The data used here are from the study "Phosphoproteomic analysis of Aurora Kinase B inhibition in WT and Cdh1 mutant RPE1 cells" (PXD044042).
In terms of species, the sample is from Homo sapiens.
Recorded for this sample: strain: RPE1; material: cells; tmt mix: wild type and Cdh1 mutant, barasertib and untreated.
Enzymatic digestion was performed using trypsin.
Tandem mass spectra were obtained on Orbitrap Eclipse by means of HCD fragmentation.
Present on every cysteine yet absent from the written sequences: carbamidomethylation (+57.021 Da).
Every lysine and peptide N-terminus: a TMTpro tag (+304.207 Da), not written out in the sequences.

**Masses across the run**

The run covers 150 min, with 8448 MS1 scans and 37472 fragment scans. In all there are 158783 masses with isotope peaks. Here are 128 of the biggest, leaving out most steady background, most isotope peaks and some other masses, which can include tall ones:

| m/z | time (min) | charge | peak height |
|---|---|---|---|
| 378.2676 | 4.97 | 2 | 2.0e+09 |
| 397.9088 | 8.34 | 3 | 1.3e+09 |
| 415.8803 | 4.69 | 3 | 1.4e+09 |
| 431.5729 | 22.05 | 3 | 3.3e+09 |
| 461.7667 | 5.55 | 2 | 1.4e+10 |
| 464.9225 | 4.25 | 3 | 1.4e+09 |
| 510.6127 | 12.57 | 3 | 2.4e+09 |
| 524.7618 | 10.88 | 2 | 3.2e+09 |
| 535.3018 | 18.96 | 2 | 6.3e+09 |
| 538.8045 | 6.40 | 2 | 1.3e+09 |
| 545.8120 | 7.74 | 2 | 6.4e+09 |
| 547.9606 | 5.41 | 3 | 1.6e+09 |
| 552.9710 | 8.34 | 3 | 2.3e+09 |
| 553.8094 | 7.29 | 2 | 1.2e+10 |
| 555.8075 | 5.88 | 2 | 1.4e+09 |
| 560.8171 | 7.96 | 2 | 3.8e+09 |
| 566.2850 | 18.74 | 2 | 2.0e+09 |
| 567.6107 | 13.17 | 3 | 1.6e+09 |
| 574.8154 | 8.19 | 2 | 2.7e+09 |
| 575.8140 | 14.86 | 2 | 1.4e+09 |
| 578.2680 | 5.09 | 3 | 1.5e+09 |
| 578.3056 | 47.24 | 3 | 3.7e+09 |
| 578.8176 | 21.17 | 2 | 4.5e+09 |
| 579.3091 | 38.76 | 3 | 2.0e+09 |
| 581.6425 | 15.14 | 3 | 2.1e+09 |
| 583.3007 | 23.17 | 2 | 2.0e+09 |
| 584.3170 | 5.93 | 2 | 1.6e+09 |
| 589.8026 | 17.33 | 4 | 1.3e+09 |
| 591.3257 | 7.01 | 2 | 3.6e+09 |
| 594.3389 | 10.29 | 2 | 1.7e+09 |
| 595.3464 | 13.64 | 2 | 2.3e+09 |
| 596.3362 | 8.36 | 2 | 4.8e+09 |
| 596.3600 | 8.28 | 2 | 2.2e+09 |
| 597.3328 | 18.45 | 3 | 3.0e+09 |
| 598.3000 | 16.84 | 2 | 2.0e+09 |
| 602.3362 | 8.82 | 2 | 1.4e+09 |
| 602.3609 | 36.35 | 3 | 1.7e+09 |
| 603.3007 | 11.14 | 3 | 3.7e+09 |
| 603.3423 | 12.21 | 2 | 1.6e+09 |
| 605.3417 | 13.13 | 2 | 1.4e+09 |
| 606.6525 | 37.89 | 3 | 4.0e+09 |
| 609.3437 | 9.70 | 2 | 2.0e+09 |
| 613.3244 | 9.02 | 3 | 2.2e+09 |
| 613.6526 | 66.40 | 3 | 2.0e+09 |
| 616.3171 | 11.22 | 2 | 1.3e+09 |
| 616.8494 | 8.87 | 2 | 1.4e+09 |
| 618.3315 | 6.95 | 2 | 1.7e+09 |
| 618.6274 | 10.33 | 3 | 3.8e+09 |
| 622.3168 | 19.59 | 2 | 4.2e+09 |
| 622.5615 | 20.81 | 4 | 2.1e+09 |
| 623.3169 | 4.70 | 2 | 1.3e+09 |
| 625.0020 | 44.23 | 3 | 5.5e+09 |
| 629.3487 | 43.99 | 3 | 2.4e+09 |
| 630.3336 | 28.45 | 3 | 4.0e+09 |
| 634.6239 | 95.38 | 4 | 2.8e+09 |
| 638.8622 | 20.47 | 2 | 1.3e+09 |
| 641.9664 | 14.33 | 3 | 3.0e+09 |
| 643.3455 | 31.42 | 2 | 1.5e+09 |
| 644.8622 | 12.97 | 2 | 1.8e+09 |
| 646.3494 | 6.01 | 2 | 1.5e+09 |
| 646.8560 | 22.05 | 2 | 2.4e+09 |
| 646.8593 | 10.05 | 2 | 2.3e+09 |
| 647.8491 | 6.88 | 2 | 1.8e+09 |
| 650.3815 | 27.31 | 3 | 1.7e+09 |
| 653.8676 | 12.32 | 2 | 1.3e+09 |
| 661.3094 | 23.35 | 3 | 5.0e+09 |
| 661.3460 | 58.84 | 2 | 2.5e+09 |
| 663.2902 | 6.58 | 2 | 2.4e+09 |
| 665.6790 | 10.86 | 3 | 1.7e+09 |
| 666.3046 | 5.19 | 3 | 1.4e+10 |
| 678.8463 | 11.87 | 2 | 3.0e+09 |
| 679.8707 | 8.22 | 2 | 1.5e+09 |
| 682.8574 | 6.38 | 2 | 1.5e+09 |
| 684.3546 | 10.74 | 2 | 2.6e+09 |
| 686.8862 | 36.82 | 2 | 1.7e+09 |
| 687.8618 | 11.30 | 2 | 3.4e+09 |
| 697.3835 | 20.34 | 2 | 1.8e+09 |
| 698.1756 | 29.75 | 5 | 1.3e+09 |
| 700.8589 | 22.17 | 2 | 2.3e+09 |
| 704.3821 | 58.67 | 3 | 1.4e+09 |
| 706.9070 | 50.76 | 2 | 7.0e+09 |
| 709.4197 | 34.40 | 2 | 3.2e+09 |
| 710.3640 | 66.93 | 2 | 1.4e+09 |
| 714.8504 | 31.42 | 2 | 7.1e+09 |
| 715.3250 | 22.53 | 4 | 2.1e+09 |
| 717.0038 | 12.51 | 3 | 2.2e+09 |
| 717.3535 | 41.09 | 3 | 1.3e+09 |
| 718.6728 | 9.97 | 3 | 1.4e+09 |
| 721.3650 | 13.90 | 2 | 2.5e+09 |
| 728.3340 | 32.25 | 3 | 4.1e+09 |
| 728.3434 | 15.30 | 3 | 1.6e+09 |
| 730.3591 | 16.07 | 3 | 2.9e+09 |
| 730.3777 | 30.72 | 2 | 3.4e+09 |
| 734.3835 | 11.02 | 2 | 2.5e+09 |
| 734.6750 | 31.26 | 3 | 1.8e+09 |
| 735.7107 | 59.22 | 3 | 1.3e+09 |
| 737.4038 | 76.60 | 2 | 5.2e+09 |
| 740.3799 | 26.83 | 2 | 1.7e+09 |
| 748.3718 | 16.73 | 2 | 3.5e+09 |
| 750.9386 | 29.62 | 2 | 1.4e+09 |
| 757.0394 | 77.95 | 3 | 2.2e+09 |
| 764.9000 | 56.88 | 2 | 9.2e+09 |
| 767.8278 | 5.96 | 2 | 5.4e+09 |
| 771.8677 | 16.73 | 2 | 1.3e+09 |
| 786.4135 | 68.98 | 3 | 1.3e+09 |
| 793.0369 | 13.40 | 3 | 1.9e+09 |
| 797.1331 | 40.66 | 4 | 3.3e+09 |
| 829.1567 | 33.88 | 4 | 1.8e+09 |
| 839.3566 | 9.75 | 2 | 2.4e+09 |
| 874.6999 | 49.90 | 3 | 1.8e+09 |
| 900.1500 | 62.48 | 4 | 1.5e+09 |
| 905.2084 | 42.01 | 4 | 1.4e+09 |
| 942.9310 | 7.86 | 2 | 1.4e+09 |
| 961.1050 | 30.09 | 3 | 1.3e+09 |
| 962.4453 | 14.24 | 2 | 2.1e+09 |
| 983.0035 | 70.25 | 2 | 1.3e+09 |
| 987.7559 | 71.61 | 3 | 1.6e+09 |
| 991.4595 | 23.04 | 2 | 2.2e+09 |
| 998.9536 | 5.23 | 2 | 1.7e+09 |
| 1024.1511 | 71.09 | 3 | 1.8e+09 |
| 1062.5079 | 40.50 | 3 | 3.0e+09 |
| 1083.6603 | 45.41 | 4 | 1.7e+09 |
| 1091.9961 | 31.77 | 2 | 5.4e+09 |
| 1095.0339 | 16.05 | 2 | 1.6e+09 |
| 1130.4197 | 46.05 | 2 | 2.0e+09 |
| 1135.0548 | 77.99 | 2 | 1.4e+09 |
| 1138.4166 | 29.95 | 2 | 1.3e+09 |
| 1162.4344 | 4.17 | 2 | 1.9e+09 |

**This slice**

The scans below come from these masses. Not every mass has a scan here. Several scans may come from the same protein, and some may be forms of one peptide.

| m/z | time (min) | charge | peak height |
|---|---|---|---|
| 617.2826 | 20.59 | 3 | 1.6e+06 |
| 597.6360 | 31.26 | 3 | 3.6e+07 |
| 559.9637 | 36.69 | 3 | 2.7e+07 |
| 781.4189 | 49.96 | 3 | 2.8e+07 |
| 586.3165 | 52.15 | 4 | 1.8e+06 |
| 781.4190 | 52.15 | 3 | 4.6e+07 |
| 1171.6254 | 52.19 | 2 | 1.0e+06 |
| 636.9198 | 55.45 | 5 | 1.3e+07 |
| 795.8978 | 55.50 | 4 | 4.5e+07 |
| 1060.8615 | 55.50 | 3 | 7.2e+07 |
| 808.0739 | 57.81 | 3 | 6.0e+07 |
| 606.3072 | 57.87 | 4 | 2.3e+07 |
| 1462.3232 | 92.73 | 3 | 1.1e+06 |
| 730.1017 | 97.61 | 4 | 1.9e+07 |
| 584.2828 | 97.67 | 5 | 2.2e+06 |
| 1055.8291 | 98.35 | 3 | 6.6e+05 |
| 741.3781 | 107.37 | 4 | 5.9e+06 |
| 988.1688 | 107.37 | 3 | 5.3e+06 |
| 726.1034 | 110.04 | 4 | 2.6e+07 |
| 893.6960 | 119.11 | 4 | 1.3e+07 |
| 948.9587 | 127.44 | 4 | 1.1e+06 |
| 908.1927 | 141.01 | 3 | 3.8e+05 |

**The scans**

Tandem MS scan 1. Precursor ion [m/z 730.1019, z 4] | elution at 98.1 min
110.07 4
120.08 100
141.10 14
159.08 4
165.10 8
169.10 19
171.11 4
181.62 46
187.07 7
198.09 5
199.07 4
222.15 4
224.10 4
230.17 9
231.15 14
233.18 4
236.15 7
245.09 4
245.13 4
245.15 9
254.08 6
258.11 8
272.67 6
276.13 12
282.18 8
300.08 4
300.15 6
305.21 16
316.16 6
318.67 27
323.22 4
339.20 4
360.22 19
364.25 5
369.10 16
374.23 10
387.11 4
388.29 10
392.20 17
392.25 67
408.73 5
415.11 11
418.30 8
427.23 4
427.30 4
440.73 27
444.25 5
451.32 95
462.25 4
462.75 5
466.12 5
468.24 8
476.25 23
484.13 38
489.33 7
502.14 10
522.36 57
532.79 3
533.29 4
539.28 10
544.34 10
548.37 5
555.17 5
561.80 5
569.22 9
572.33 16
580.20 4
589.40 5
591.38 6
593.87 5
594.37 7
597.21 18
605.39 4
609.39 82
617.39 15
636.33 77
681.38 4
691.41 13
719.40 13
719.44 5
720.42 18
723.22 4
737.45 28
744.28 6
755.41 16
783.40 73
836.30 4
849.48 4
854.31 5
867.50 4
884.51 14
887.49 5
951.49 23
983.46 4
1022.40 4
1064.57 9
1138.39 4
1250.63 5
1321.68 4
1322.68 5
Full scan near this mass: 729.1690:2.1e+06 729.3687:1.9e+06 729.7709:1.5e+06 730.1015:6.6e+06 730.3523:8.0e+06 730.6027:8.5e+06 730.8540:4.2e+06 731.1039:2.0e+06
Peptide call: SPM(ox)FPALGEAS(ph)SDDDLFQSAK (tentative, 50%) or SPM(ox)FPALGEASS(ph)DDDLFQSAK (tentative, 45%)
From: WASH complex subunit 2A (WASHC2A, Q641Q2) (or a close relative)
Explained peaks for the first candidate: imm(F) = 120.08, internal-PA-28 = 141.10, internal-SA = 159.08, internal-PA = 169.10, internal-LG = 171.11, internal-GE = 187.07, internal-PM(ox) = 245.09, internal-FP = 245.13, internal-GEA = 258.11, internal-FQ = 276.13, internal-PAL = 282.18, internal-LGE = 300.15, cleaved tag = 305.21, internal-FPA = 316.16, internal-PALG = 339.20, y4-18^2 = 360.22, a1 = 364.25, b1 = 392.25, y1 = 451.32, internal-PALGE = 468.24, internal-LFQS = 476.25, y2 = 522.36, internal-PALGEA = 539.28, b3-64 = 572.33, y3-18 = 591.38, y3 = 609.39, b3 = 636.33, b4-64 = 719.40, y4-18 = 719.44, y4-17 = 720.42, y4 = 737.45, a4 = 755.41, b4 = 783.40, y5 = 884.51, b6-64 = 887.49, b6 = 951.49, b7 = 1064.57, b9 = 1250.63, b10 = 1321.68, b10+i = 1322.68

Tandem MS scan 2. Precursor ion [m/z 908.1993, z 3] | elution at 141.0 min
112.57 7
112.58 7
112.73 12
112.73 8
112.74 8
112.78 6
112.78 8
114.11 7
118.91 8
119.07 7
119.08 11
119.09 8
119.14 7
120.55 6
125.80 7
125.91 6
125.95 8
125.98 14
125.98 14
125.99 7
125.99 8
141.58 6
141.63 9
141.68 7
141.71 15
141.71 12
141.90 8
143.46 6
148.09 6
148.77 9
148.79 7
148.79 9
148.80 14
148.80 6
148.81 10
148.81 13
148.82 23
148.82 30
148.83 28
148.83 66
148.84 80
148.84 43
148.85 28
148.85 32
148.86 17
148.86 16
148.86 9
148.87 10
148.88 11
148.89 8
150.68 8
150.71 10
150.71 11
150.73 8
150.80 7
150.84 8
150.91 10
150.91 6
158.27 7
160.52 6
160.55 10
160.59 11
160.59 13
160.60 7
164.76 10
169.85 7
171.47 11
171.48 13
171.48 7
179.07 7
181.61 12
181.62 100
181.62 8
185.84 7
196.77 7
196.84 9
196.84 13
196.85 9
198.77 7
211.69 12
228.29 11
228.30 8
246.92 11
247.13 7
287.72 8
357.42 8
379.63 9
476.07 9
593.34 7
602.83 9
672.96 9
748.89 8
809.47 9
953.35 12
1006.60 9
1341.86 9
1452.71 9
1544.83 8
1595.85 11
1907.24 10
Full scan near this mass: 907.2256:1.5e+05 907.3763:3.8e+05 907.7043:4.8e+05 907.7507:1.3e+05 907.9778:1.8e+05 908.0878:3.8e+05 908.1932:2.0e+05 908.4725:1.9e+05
Peptide call: no confident match

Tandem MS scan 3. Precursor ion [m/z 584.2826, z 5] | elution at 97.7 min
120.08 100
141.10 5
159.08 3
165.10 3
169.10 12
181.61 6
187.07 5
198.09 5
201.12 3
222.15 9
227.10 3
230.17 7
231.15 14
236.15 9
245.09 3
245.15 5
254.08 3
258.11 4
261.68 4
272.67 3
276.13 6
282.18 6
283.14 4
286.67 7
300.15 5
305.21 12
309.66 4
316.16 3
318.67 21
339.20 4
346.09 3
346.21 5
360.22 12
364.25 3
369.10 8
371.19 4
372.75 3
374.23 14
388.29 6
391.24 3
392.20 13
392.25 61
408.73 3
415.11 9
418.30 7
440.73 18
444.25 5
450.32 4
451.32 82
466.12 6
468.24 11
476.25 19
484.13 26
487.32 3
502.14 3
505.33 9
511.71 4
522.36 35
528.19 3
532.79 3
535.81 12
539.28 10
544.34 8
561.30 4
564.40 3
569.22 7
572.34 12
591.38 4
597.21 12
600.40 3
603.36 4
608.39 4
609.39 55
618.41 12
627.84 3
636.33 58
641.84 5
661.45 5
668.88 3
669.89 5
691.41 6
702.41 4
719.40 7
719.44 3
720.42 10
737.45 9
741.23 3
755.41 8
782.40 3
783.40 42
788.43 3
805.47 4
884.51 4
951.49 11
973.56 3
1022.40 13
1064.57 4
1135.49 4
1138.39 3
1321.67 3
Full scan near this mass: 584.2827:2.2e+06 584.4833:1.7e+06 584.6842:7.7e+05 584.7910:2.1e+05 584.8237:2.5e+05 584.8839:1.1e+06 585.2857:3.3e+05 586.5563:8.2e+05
Peptide call: SPM(ox)FPALGEAS(ph)SDDDLFQSAK (tentative, 55%) or SPM(ox)FPALGEASS(ph)DDDLFQSAK (tentative, 45%)
From: WASH complex subunit 2A (WASHC2A, Q641Q2) (or a close relative)
Explained peaks for the first candidate: imm(F) = 120.08, internal-PA-28 = 141.10, internal-SA = 159.08, internal-PA = 169.10, internal-GE = 187.07, internal-PM(ox) = 245.09, internal-GEA = 258.11, y2^2 = 261.68, internal-FQ = 276.13, internal-PAL = 282.18, internal-LGE = 300.15, cleaved tag = 305.21, internal-FPA = 316.16, internal-PALG = 339.20, internal-DDD = 346.09, y4-18^2 = 360.22, a1 = 364.25, internal-ALGE = 371.19, b1 = 392.25, y1 = 451.32, internal-PALGE = 468.24, internal-LFQS = 476.25, y2-17 = 505.33, y2 = 522.36, internal-PALGEA = 539.28, b3-64 = 572.34, y3-18 = 591.38, y3 = 609.39, b3 = 636.33, b4-64 = 719.40, y4-18 = 719.44, y4-17 = 720.42, y4 = 737.45, a4 = 755.41, b4 = 783.40, y5 = 884.51, b6 = 951.49, b7 = 1064.57, b10 = 1321.67

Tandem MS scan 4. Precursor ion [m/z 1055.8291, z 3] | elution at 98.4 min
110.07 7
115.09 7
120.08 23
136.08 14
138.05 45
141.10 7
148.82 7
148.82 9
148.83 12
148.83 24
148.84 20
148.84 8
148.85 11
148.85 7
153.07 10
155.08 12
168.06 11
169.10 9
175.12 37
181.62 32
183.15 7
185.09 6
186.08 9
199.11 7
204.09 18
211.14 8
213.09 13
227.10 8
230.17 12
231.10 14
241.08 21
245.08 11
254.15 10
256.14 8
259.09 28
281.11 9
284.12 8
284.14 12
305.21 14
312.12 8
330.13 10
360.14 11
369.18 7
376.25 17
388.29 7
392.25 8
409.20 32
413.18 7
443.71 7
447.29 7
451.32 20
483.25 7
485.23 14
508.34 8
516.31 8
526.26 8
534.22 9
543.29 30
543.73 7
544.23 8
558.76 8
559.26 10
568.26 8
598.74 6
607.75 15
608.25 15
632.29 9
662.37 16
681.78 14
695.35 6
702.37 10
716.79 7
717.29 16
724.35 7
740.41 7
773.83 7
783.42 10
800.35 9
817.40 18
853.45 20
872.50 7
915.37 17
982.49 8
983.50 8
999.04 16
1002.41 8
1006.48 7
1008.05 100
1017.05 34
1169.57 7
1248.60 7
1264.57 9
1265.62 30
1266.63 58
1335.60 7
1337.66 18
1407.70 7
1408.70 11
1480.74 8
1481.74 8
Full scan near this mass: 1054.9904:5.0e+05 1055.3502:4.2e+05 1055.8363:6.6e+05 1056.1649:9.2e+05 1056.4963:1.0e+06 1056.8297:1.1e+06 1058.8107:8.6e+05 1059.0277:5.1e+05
Peptide call: AAS(ph)GEDSTEEALAAAAAPWEGGPVPGVDR (good, 90%)
From: WASH complex subunit 2A (WASHC2A, Q641Q2)
Explained peaks: y1 = 175.12, cleaved tag = 305.21, b1 = 376.25, b2 = 447.29, b3-98 = 516.31, y5-17 = 526.26, y5 = 543.29, y14-18^2 = 695.35, b5-98 = 702.37, b5 = 800.35, b6-98 = 817.40, y9 = 853.45, b6 = 915.37, y10 = 982.49, y10+i = 983.50, b7 = 1002.41, y12-17 = 1248.60, y12 = 1265.62, y14 = 1407.70, y14+i = 1408.70

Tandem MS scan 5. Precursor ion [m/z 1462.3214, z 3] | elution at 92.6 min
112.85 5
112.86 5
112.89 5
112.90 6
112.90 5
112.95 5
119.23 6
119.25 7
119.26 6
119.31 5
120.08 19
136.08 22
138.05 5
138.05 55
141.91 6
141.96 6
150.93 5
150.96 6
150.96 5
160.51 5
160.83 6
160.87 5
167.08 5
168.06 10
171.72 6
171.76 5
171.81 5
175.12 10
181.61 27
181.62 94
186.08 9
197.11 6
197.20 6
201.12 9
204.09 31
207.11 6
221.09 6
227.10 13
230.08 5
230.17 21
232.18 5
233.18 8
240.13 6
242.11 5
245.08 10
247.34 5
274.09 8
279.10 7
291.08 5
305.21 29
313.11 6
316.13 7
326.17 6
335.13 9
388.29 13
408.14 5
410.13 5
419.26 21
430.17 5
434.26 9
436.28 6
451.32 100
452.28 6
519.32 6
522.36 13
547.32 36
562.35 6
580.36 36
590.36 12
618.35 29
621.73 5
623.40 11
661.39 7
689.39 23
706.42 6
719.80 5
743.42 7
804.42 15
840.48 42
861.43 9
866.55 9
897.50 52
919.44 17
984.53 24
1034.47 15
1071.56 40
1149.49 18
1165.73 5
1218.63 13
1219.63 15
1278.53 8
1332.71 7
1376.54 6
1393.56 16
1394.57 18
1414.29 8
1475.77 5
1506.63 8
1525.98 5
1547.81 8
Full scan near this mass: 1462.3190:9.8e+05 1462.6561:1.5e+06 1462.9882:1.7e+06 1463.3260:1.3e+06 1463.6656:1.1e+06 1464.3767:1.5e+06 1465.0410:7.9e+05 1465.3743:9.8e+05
Peptide call: NQAADDDDEDLNDTNYDEFNGYAGSLFSSGPYEK (firm, 99%)
From: Pre-mRNA-processing factor 6 (PRPF6, O94906)
Explained peaks: imm(F) = 120.08, imm(Y) = 136.08, internal-SL = 201.12, internal-GY = 221.09, internal-ND = 230.08, internal-SGP = 242.11, internal-DE = 245.08, internal-YD = 279.10, cleaved tag = 305.21, internal-NGY = 335.13, internal-YDE = 408.14, b1 = 419.26, y1 = 451.32, a2 = 519.32, b2 = 547.32, y2-18 = 562.35, y2 = 580.36, a3 = 590.36, b3 = 618.35, a4 = 661.39, b4 = 689.39, y3 = 743.42, b5 = 804.42, y4 = 840.48, y5 = 897.50, b6 = 919.44, y6 = 984.53, b7 = 1034.47, y7 = 1071.56, b8 = 1149.49, y8 = 1218.63, y8+i = 1219.63, b9 = 1278.53, b10-17 = 1376.54, b10 = 1393.56, b10+i = 1394.57, y11 = 1475.77

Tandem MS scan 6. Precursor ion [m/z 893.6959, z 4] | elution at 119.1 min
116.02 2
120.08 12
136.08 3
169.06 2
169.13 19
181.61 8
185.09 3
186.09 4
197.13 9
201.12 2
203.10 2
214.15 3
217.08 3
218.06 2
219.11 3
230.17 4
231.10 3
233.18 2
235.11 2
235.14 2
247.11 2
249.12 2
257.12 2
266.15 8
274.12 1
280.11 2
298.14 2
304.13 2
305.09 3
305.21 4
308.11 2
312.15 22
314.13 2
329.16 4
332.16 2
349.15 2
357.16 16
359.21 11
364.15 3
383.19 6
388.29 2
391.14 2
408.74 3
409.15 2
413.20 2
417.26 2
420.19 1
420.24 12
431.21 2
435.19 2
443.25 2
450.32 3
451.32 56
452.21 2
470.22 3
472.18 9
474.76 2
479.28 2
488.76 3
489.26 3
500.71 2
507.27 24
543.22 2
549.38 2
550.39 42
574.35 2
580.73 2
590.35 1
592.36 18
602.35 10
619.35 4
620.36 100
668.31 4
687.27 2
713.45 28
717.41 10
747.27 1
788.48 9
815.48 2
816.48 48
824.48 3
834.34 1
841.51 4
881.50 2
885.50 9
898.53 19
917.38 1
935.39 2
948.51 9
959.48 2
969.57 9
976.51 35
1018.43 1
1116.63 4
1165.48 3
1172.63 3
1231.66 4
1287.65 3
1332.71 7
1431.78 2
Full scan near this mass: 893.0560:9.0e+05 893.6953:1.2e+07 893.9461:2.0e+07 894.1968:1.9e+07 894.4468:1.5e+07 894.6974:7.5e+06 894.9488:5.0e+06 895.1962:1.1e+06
Peptide call: DSLPVCPVDASGCFTTEVTDFAGQYVK (firm, 99%)
From: Isoleucine--tRNA ligase, cytoplasmic (IARS1, P41252)
Explained peaks: imm(F) = 120.08, imm(Y) = 136.08, internal-PV-28 = 169.13, internal-TT-18 = 185.09, internal-GQ = 186.09, internal-PV = 197.13, internal-SL = 201.12, internal-TT = 203.10, internal-TD = 217.08, internal-GC = 218.06, internal-FA = 219.11, internal-TE = 231.10, internal-FT = 249.12, internal-AGQ = 257.12, internal-CF-28 = 280.11, internal-SGC = 305.09, cleaved tag = 305.21, internal-CF = 308.11, internal-PVD = 312.15, internal-GQY = 349.15, internal-PVC = 357.16, internal-TDF = 364.15, internal-PVDA = 383.19, internal-CFT-18 = 391.14, internal-CFT = 409.15, internal-AGQY = 420.19, b1 = 420.24, internal-TTEV = 431.21, internal-TDFA = 435.19, y1 = 451.32, internal-PVDAS = 470.22, internal-CPVD = 472.18, a2 = 479.28, b2-18 = 489.26, b2 = 507.27, y2 = 550.39, a3 = 592.36, b3-18 = 602.35, b3 = 620.36, internal-PVCPVD = 668.31, y3 = 713.45, b4 = 717.41, a5 = 788.48, b5 = 816.48, y4-17 = 824.48, y4 = 841.51, y5-17 = 881.50, y5 = 898.53, a6 = 948.51, y6 = 969.57, b6 = 976.51, y7 = 1116.63, b8 = 1172.63, y8 = 1231.66, b9 = 1287.65, y9 = 1332.71, y10 = 1431.78

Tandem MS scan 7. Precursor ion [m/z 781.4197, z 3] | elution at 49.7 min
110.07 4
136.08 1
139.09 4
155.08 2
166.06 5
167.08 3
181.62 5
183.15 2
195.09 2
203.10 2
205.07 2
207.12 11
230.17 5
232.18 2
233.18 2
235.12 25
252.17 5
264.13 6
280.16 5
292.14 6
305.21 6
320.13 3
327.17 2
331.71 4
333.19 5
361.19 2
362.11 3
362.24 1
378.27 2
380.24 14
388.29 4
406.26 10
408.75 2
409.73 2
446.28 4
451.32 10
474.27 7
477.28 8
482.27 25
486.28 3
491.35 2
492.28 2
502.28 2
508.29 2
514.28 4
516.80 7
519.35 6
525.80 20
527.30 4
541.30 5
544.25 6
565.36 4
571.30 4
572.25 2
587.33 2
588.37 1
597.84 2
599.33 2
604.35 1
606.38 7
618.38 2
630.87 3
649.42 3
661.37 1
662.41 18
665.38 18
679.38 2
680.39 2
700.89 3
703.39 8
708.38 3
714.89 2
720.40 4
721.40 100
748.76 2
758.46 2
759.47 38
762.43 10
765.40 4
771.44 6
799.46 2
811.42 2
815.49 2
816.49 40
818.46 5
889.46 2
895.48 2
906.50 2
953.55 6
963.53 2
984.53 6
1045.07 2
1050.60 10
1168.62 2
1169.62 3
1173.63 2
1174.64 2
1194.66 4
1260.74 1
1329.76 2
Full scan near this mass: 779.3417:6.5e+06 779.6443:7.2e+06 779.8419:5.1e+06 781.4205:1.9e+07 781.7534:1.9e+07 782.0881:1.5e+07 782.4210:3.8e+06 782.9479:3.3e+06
Peptide call: TLSDPPS(ph)PLPHGPPNK (firm, 99%)
From: Arf-GAP with SH3 domain, ANK repeat and PH domain-containing protein 1 (ASAP1, Q9ULH1)
Explained peaks: imm(H) = 110.07, internal-GP = 155.08, internal-HG = 195.09, internal-PH-28 = 207.12, internal-PH = 235.12, internal-PHG = 292.14, cleaved tag = 305.21, y3^2 = 331.71, internal-PPS(ph) = 362.11, a1 = 378.27, y4^2 = 380.24, b1 = 406.26, y5^2 = 408.75, y1 = 451.32, y6^2 = 477.28, a2 = 491.35, internal-PLPHG = 502.28, b2 = 519.35, y7^2 = 525.80, y2 = 565.36, internal-PPS(ph)PL = 572.25, b3-18 = 588.37, internal-PLPHGP = 599.33, b3 = 606.38, y9^2 = 630.87, y3 = 662.41, y10-98^2 = 665.38, b4-18 = 703.39, b11-98^2 = 714.89, b4 = 721.40, parent-98^3 = 748.76, y4 = 759.47, y12-98^2 = 762.43, y5-17 = 799.46, y12^2 = 811.42, y5 = 816.49, b5 = 818.46, y6 = 953.55, b7-98 = 984.53, y7 = 1050.60, b9-98 = 1194.66, y9 = 1260.74, y10-98 = 1329.76

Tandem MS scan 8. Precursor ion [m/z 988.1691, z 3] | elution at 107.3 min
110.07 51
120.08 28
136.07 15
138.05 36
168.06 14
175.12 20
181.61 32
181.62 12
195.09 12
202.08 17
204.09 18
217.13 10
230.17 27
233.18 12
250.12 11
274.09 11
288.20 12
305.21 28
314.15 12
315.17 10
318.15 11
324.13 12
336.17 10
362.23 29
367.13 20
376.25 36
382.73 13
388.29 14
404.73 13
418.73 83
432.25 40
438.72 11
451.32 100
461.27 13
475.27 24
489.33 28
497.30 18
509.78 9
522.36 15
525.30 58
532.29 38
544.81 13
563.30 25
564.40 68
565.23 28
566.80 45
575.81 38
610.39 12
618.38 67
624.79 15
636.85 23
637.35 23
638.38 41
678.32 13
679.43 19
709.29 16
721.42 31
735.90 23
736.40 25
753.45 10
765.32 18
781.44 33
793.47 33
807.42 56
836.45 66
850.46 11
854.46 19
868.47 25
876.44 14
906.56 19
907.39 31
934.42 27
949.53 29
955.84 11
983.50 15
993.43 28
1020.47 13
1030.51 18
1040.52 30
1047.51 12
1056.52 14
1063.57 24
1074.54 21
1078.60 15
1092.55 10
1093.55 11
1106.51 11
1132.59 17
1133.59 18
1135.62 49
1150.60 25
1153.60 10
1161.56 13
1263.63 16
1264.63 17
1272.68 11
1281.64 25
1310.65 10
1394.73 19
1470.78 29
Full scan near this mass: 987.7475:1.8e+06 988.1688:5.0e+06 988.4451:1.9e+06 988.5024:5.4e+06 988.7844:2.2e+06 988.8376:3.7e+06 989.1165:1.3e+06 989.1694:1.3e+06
Peptide call: GYLT(ph)DLNSMIPTHGGDINDIK (firm, 99%)
From: Pre-mRNA-processing factor 6 (PRPF6, O94906)
Explained peaks: imm(H) = 110.07, imm(Y) = 136.07, cleaved tag = 305.21, internal-LNS = 315.17, internal-PTH-18 = 318.15, internal-PTH = 336.17, b1 = 362.23, internal-HGGD = 367.13, y1 = 451.32, a2 = 497.30, b2 = 525.30, y2 = 564.40, internal-PTHGGD = 565.23, a3 = 610.39, y9^2 = 636.85, y9^2+i = 637.35, b3 = 638.38, y3 = 679.43, b4-98 = 721.42, y11^2 = 735.90, y11^2+i = 736.40, y4 = 793.47, b5-98 = 836.45, y5 = 906.56, b5 = 934.42, b6-98 = 949.53, b6 = 1047.51, b7-98 = 1063.57, y7 = 1078.60, b18-98^2 = 1093.55, y8 = 1135.62, b8-98 = 1150.60, y9 = 1272.68, b9-98 = 1281.64, b10-98 = 1394.73, y11 = 1470.78

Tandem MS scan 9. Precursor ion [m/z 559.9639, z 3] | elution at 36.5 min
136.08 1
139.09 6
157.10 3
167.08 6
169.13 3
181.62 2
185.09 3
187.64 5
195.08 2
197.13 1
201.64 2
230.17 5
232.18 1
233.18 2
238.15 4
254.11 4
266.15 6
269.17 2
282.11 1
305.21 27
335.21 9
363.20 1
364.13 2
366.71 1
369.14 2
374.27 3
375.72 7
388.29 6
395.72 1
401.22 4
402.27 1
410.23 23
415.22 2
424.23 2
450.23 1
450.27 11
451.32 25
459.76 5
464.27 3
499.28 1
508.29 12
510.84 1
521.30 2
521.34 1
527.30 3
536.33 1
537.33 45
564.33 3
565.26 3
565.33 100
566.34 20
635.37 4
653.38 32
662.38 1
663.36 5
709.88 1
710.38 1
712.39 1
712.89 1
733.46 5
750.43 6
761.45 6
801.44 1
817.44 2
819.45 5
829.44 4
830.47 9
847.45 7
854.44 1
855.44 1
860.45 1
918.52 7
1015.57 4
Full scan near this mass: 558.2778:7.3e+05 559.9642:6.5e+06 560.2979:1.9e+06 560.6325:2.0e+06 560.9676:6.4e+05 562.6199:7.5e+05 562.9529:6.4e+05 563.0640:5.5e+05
Peptide call: PYPVS(ph)PSDK (firm, 99%)
From: Isoleucine--tRNA ligase, cytoplasmic (IARS1, P41252)
Explained peaks: imm(Y) = 136.08, internal-PS-28 = 157.10, internal-PS-18 = 167.08, internal-PV-28 = 169.13, internal-PS = 185.09, internal-PV = 197.13, cleaved tag = 305.21, internal-PVS(ph) = 364.13, y4-18^2 = 366.71, a1 = 374.27, y4^2 = 375.72, b1 = 402.27, y5-98^2 = 410.23, y1 = 451.32, y6-98^2 = 459.76, y7-98^2 = 508.29, parent-98^3 = 527.30, a2 = 537.33, b2 = 565.33, y2 = 566.34, y3-18 = 635.37, y3 = 653.38, b3 = 662.38, a4 = 733.46, y4 = 750.43, b4 = 761.45, y5-98 = 819.45, b5-98 = 830.47, y6-98 = 918.52, y7-98 = 1015.57

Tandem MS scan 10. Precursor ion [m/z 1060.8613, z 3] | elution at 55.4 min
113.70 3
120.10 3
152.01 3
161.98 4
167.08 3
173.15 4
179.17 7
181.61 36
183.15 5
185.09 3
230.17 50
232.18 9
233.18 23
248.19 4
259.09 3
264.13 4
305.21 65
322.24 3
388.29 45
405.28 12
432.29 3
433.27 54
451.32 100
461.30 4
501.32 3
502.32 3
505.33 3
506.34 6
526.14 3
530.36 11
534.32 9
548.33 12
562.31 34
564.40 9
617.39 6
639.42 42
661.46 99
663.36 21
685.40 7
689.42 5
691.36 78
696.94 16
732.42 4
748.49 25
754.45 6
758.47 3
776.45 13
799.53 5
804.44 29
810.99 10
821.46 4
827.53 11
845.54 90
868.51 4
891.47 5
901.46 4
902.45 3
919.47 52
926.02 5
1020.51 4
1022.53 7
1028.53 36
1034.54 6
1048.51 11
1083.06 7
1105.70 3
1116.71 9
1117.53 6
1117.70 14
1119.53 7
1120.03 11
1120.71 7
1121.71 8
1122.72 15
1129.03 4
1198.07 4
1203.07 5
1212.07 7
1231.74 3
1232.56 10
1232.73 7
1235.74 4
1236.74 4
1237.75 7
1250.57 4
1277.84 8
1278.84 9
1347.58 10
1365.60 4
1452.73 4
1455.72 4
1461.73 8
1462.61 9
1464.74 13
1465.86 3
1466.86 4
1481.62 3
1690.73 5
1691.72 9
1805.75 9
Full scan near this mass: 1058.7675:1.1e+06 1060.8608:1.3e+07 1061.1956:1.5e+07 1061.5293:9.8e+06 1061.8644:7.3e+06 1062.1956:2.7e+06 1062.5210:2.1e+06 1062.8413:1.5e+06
Peptide call: QEEIDES(ph)DDDLDDKPSPIK (firm, 99%)
From: Arf-GAP with SH3 domain, ANK repeat and PH domain-containing protein 1 (ASAP1, Q9ULH1)
Explained peaks: internal-PS-18 = 167.08, internal-PS = 185.09, internal-EE = 259.09, cleaved tag = 305.21, a1 = 405.28, b1 = 433.27, y1 = 451.32, internal-KP = 530.36, a2 = 534.32, internal-DK = 548.33, b2 = 562.31, y2 = 564.40, internal-KPS = 617.39, y6^2 = 639.42, y3 = 661.46, a3 = 663.36, b3 = 691.36, y7^2 = 696.94, internal-DKPS = 732.42, y4 = 748.49, y8^2 = 754.45, a4 = 776.45, b4 = 804.44, y9^2 = 810.99, y5-18 = 827.53, y5 = 845.54, y10^2 = 868.51, a5 = 891.47, b5-18 = 901.46, b5-17 = 902.45, b5 = 919.47, y11^2 = 926.02, a6 = 1020.51, b6 = 1048.51, b7-98 = 1117.53, b14-98^2 = 1119.53, b14-98^2+i = 1120.03, b8-98 = 1232.56, y6 = 1277.84, y6+i = 1278.84, b9-98 = 1347.58, b10-98 = 1462.61, b12-98 = 1690.73, b12-98+i = 1691.72, b13-98 = 1805.75

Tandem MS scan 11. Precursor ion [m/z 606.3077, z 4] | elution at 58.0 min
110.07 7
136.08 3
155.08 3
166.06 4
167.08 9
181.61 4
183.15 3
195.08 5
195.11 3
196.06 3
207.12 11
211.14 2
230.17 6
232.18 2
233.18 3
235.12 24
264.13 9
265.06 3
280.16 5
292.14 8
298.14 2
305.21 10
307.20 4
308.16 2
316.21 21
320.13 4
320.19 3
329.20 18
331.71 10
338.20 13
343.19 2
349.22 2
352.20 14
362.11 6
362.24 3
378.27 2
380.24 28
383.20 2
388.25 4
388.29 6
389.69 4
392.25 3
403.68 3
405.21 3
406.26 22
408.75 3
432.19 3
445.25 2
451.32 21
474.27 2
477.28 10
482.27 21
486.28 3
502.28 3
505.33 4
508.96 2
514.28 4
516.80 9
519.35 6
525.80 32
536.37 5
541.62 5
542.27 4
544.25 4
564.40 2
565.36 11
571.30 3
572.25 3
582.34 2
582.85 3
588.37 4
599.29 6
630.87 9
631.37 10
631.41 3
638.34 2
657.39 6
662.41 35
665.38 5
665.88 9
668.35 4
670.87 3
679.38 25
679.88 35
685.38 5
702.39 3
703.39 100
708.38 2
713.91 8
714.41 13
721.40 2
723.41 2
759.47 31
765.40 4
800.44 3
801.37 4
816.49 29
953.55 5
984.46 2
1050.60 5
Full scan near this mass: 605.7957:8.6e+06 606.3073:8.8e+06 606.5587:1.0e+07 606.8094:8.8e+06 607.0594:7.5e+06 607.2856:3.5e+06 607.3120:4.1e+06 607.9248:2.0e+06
Against scan 7, this peptide measures about 79.96 Da heavier. Shared peaks include that scan's y4^2, y5, y5^2, y6, y6^2, y7, y7^2 and y9^2. Moved by the same mass: that scan's b4 to 801.37.
Peptide call: TLS(ph)DPPS(ph)PLPHGPPNK (firm, 99%)
From: Arf-GAP with SH3 domain, ANK repeat and PH domain-containing protein 1 (ASAP1, Q9ULH1)
Explained peaks: imm(H) = 110.07, internal-GP = 155.08, internal-PL-28 = 183.15, internal-PP = 195.11, internal-PH-28 = 207.12, internal-PL = 211.14, internal-PH = 235.12, internal-PS(ph) = 265.06, internal-PHG = 292.14, cleaved tag = 305.21, y3^2 = 331.71, internal-PPS(ph) = 362.11, a1 = 378.27, y4^2 = 380.24, b1 = 406.26, y5^2 = 408.75, internal-PLPH = 445.25, y1 = 451.32, y6^2 = 477.28, internal-PLPHG = 502.28, b2 = 519.35, y7^2 = 525.80, y2 = 565.36, internal-PPS(ph)PL = 572.25, y8^2 = 582.34, y8^2+i = 582.85, b3-98 = 588.37, y9^2 = 630.87, y9^2+i = 631.37, y3 = 662.41, y10-98^2 = 665.38, y10-98^2+i = 665.88, b4-98 = 703.39, y11-98^2 = 713.91, y11-98^2+i = 714.41, y4 = 759.47, b5-98 = 800.44, b4 = 801.37, y5 = 816.49, y6 = 953.55, y7 = 1050.60

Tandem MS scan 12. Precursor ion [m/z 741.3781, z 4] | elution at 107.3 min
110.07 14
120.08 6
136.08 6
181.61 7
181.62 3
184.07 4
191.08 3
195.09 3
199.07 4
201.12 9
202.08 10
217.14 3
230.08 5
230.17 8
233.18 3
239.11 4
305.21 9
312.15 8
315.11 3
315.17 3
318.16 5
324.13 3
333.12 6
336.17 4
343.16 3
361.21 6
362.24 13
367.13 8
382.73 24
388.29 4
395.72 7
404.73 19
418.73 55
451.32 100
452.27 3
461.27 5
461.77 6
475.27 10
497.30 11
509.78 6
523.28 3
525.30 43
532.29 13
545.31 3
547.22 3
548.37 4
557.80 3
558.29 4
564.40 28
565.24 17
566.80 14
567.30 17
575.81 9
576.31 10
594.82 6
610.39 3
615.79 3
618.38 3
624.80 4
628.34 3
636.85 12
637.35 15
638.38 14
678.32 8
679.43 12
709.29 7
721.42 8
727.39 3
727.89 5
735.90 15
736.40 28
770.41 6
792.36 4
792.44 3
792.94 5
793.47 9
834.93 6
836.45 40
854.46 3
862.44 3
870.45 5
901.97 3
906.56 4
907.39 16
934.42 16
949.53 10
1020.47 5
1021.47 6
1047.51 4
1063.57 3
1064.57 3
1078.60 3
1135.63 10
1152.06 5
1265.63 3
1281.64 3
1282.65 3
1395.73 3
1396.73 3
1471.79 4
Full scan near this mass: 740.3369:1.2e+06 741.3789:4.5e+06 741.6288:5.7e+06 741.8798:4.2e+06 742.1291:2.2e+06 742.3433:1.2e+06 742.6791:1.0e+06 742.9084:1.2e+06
Same neutral mass as scan 8, in a different charge state and at about the same time. Recurring here: that scan's y2, y3, y4, y5, y7, y8, y9^2 and y11^2.
Peptide call: GYLT(ph)DLNSMIPTHGGDINDIK (firm, 99%)
From: Pre-mRNA-processing factor 6 (PRPF6, O94906)
Explained peaks: imm(H) = 110.07, imm(Y) = 136.08, internal-NS-18 = 184.07, internal-HG = 195.09, internal-NS = 202.08, internal-ND = 230.08, internal-TH = 239.11, cleaved tag = 305.21, internal-NSM-18 = 315.11, internal-LNS = 315.17, internal-PTH-18 = 318.16, internal-NSM = 333.12, internal-PTH = 336.17, internal-DLN = 343.16, b1 = 362.24, internal-HGGD = 367.13, y1 = 451.32, a2 = 497.30, b2 = 525.30, y2 = 564.40, internal-PTHGGD = 565.24, a3 = 610.39, y9-17^2 = 628.34, y9^2 = 636.85, y9^2+i = 637.35, b3 = 638.38, y3 = 679.43, b4-98 = 721.42, y11-17^2 = 727.39, y11-17^2+i = 727.89, y11^2 = 735.90, y12^2 = 792.44, y12^2+i = 792.94, y4 = 793.47, b5-98 = 836.45, y5 = 906.56, b5 = 934.42, b6-98 = 949.53, b6 = 1047.51, b7-98 = 1063.57, b7-98+i = 1064.57, y7 = 1078.60, y8 = 1135.63, b9-98 = 1281.64, b9-98+i = 1282.65

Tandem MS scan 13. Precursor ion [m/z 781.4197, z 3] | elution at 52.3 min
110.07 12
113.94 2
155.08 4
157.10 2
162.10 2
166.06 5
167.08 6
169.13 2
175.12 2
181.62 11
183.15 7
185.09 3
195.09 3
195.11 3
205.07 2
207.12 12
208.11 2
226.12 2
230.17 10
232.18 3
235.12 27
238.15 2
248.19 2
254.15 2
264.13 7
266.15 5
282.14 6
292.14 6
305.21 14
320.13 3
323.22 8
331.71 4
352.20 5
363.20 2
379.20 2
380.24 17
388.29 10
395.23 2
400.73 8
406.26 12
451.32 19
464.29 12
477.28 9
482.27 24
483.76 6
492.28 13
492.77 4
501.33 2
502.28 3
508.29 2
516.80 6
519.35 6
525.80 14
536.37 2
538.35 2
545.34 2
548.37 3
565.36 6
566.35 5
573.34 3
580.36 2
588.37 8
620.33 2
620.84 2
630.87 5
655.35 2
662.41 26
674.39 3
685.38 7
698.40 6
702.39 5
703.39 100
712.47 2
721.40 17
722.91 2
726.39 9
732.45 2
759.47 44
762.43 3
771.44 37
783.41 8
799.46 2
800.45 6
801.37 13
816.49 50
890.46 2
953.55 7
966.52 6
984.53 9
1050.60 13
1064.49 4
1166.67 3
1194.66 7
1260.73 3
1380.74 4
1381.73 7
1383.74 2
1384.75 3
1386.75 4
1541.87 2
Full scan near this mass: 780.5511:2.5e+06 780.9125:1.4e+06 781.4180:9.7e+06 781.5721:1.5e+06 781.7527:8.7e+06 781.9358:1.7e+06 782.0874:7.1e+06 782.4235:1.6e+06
The same precursor as scan 7, but 3 min later. A modification may sit on another residue here, which would move the fragments between the two sites. The peaks in common include that scan's y4^2, y5, y6, y6^2, y7, y7^2, y9 and y9^2.
Peptide call: TLS(ph)DPPSPLPHGPPNK (firm, 99%)
From: Arf-GAP with SH3 domain, ANK repeat and PH domain-containing protein 1 (ASAP1, Q9ULH1)
Explained peaks: imm(H) = 110.07, internal-GP = 155.08, internal-PS-28 = 157.10, internal-PS-18 = 167.08, internal-PS = 185.09, internal-HG = 195.09, internal-PP = 195.11, internal-PH-28 = 207.12, internal-PH = 235.12, internal-PPS-18 = 264.13, internal-PPS = 282.14, internal-PHG = 292.14, cleaved tag = 305.21, y3^2 = 331.71, internal-PPSP = 379.20, y4^2 = 380.24, internal-PSPL = 395.23, b1 = 406.26, y1 = 451.32, y6^2 = 477.28, internal-PPSPL = 492.28, b2-18 = 501.33, internal-PLPHG = 502.28, b2 = 519.35, y7^2 = 525.80, y2 = 565.36, b3-98 = 588.37, y9^2 = 630.87, y3 = 662.41, y10^2 = 674.39, b4-98 = 703.39, y11^2 = 722.91, y4 = 759.47, y12-18^2 = 762.43, y12^2 = 771.44, y5-17 = 799.46, b5-98 = 800.45, b4 = 801.37, y5 = 816.49, y6 = 953.55, b7-98 = 984.53, y7 = 1050.60, b7-18 = 1064.49, b9-98 = 1194.66, y9 = 1260.73, y12 = 1541.87

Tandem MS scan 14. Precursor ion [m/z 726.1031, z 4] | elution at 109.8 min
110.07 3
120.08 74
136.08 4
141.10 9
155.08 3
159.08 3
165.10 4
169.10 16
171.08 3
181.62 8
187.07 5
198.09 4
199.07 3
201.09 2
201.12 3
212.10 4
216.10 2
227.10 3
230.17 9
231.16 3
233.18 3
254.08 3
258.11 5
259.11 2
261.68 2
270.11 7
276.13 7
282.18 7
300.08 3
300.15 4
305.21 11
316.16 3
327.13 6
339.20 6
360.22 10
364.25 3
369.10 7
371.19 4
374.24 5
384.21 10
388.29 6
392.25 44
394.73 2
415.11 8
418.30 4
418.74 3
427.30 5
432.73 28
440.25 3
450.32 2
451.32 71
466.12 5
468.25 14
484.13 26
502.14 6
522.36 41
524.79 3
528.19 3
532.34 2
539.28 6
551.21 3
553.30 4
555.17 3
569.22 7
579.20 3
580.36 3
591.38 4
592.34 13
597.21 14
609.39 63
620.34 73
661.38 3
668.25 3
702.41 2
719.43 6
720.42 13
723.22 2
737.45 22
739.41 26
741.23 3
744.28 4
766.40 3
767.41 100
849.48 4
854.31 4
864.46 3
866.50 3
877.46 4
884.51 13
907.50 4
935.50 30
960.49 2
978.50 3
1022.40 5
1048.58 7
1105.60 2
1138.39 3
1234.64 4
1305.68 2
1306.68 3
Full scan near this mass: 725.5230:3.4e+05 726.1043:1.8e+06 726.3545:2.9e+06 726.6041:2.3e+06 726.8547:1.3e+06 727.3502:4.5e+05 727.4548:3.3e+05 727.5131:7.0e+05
Peptide call: SPMFPALGEAS(ph)SDDDLFQSAK (tentative, 50%) or SPMFPALGEASS(ph)DDDLFQSAK (tentative, 45%)
From: WASH complex subunit 2A (WASHC2A, Q641Q2) (or a close relative)
Explained peaks for the first candidate: imm(F) = 120.08, internal-PA-28 = 141.10, internal-SA = 159.08, internal-PA = 169.10, internal-GE = 187.07, internal-QS-18 = 198.09, internal-EA = 201.09, internal-QS = 216.10, internal-GEA = 258.11, y2^2 = 261.68, internal-FQ = 276.13, internal-PAL = 282.18, internal-LGE = 300.15, cleaved tag = 305.21, internal-FPA = 316.16, internal-PALG = 339.20, y4-18^2 = 360.22, a1 = 364.25, internal-ALGE = 371.19, b1 = 392.25, y1 = 451.32, y2 = 522.36, internal-PALGEA = 539.28, y3-18 = 591.38, a3 = 592.34, y3 = 609.39, b3 = 620.34, y4-18 = 719.43, y4-17 = 720.42, y4 = 737.45, a4 = 739.41, b4 = 767.41, b5 = 864.46, y5-18 = 866.50, y5 = 884.51, a6 = 907.50, b6 = 935.50, b7 = 1048.58, b8 = 1105.60, b9 = 1234.64, b10 = 1305.68, b10+i = 1306.68

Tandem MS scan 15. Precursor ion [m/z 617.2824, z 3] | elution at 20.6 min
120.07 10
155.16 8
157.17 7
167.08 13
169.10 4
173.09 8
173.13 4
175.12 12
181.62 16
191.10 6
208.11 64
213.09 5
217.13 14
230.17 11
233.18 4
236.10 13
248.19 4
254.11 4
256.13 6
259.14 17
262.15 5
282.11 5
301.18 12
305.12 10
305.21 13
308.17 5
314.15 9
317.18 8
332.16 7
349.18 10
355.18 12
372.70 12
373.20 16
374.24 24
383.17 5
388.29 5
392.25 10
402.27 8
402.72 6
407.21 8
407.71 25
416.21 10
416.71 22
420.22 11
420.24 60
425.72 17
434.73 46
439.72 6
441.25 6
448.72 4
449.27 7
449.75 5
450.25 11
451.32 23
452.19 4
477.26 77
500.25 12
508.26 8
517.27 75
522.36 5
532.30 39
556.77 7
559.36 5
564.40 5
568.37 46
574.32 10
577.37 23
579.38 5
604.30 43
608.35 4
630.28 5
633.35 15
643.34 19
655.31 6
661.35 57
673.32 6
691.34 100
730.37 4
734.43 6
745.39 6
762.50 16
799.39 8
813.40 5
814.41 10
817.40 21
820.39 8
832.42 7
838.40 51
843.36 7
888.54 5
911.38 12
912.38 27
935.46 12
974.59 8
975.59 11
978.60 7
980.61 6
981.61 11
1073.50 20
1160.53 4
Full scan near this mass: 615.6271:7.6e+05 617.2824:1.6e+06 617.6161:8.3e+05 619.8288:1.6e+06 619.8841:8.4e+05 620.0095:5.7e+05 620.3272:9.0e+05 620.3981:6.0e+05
Peptide call: N(deam)GPS(ph)SSPFSSPASSR (good, 90%)
From: Nuclear envelope pore membrane protein POM 121 (POM121, Q96HA1) (or a close relative)
Explained peaks: y1 = 175.12, internal-SPA = 256.13, y5^2 = 259.14, y2 = 262.15, cleaved tag = 305.21, y3-17 = 332.16, y3 = 349.18, a1 = 392.25, y4 = 420.22, b1 = 420.24, a2 = 449.27, b2 = 477.26, y5-17 = 500.25, y5 = 517.27, b3 = 574.32, y6 = 604.30, b4-98 = 643.34, y7-18 = 673.32, y7 = 691.34, b5-98 = 730.37, b6-98 = 817.40, y8-18 = 820.39, y8 = 838.40, y9 = 935.46

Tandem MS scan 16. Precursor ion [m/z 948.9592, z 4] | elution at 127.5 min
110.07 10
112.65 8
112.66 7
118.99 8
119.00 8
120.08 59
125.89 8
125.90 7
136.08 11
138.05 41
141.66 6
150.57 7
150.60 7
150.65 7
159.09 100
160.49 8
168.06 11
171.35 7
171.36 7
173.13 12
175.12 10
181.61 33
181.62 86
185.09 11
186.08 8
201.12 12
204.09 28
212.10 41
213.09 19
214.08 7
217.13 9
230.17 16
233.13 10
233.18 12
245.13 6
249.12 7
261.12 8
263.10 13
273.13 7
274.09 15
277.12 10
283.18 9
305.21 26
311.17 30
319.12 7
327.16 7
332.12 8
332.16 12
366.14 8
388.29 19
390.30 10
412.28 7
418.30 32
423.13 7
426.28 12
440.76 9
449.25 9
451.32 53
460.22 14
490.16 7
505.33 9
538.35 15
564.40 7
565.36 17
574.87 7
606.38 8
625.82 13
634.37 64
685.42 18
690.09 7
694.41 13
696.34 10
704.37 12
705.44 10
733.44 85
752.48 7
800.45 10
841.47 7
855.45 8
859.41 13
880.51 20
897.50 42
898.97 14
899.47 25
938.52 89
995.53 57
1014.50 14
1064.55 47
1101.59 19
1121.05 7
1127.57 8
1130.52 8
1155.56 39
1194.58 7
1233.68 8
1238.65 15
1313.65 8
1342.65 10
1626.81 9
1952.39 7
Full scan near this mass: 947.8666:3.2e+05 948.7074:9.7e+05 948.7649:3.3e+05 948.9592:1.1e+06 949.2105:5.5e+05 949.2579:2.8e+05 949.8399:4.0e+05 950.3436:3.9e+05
Peptide call: ISEVFDCWFESGSM(ox)PYAQVHYPFENK as its M+1 isotope (good, 95%)
From: Isoleucine--tRNA ligase, cytoplasmic (IARS1, P41252)
Explained peaks: imm(H) = 110.07, imm(F) = 120.08, imm(Y) = 136.08, imm(W) = 159.09, internal-PF-28 = 217.13, internal-PY-28 = 233.13, internal-PF = 245.13, internal-FE-28 = 249.12, internal-PY = 261.12, internal-FD = 263.10, internal-FE = 277.12, cleaved tag = 305.21, internal-PYA = 332.16, a1 = 390.30, b1 = 418.30, internal-FDC = 423.13, y1 = 451.32, internal-PYAQ = 460.22, b2 = 505.33, y2 = 565.36, a3 = 606.38, b3 = 634.37, y3 = 694.41, internal-PYAQVH = 696.34, a4 = 705.44, b4 = 733.44, y4 = 841.47, b5 = 880.51, y12^2 = 898.97, y12^2+i = 899.47, y5 = 938.52, b6 = 995.53, y6 = 1101.59, a7 = 1127.57, b7 = 1155.56, y7 = 1238.65

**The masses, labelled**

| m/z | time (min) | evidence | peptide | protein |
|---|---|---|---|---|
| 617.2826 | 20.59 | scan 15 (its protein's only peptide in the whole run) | N(deam)GPS(ph)SSPFSSPASSR | POM121 (or a close relative) (rests on one peptide) |
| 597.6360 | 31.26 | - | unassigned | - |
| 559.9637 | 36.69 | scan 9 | PYPVS(ph)PSDK | IARS1 |
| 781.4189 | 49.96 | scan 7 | TLSDPPS(ph)PLPHGPPNK | ASAP1 |
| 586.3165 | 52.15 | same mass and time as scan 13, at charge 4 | TLS(ph)DPPSPLPHGPPNK | ASAP1 |
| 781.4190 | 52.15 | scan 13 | TLS(ph)DPPSPLPHGPPNK | ASAP1 |
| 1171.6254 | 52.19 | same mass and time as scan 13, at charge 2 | TLS(ph)DPPSPLPHGPPNK | ASAP1 |
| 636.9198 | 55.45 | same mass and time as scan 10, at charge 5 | QEEIDES(ph)DDDLDDKPSPIK | ASAP1 |
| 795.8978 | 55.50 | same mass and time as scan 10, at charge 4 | QEEIDES(ph)DDDLDDKPSPIK | ASAP1 |
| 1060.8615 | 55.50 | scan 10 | QEEIDES(ph)DDDLDDKPSPIK | ASAP1 |
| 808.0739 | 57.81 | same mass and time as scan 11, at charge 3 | TLS(ph)DPPS(ph)PLPHGPPNK | ASAP1 |
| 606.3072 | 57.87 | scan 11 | TLS(ph)DPPS(ph)PLPHGPPNK | ASAP1 |
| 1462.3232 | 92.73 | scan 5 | NQAADDDDEDLNDTNYDEFNGYAGSLFSSGPYEK | PRPF6 |
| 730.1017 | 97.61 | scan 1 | SPM(ox)FPALGEAS(ph)SDDDLFQSAK (site uncertain) | WASHC2A (or a close relative) |
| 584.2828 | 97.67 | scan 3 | SPM(ox)FPALGEAS(ph)SDDDLFQSAK (site uncertain) | WASHC2A (or a close relative) |
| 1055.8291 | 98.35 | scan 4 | AAS(ph)GEDSTEEALAAAAAPWEGGPVPGVDR | WASHC2A |
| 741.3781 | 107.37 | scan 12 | GYLT(ph)DLNSMIPTHGGDINDIK | PRPF6 |
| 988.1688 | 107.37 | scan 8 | GYLT(ph)DLNSMIPTHGGDINDIK | PRPF6 |
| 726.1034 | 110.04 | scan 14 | SPMFPALGEAS(ph)SDDDLFQSAK (site uncertain) | WASHC2A (or a close relative) |
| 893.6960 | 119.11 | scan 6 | DSLPVCPVDASGCFTTEVTDFAGQYVK | IARS1 |
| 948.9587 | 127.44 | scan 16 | ISEVFDCWFESGSM(ox)PYAQVHYPFENK as its M+1 isotope | IARS1 |
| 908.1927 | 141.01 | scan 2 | unassigned | - |

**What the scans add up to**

- Scans 1, 3, 4 and 14: 2 peptides of WASH complex subunit 2A (WASHC2A, Q641Q2). These scans cover residues 1085-1113 and 1169-1189 of its 1341 residues. 1 of the peptides could also come from a close relative.
- Scans 5, 8 and 12: 2 peptides of Pre-mRNA-processing factor 6 (PRPF6, O94906). These scans cover residues 63-96 and 272-292 of its 941 residues.
- Scans 6, 9 and 16: 3 peptides of Isoleucine--tRNA ligase, cytoplasmic (IARS1, P41252). These scans cover residues 345-371, 520-545 and 1043-1051 of its 1262 residues.
- Scans 7, 10, 11 and 13: 2 peptides of Arf-GAP with SH3 domain, ANK repeat and PH domain-containing protein 1 (ASAP1, Q9ULH1). These scans cover residues 711-729 and 837-852 of its 1129 residues.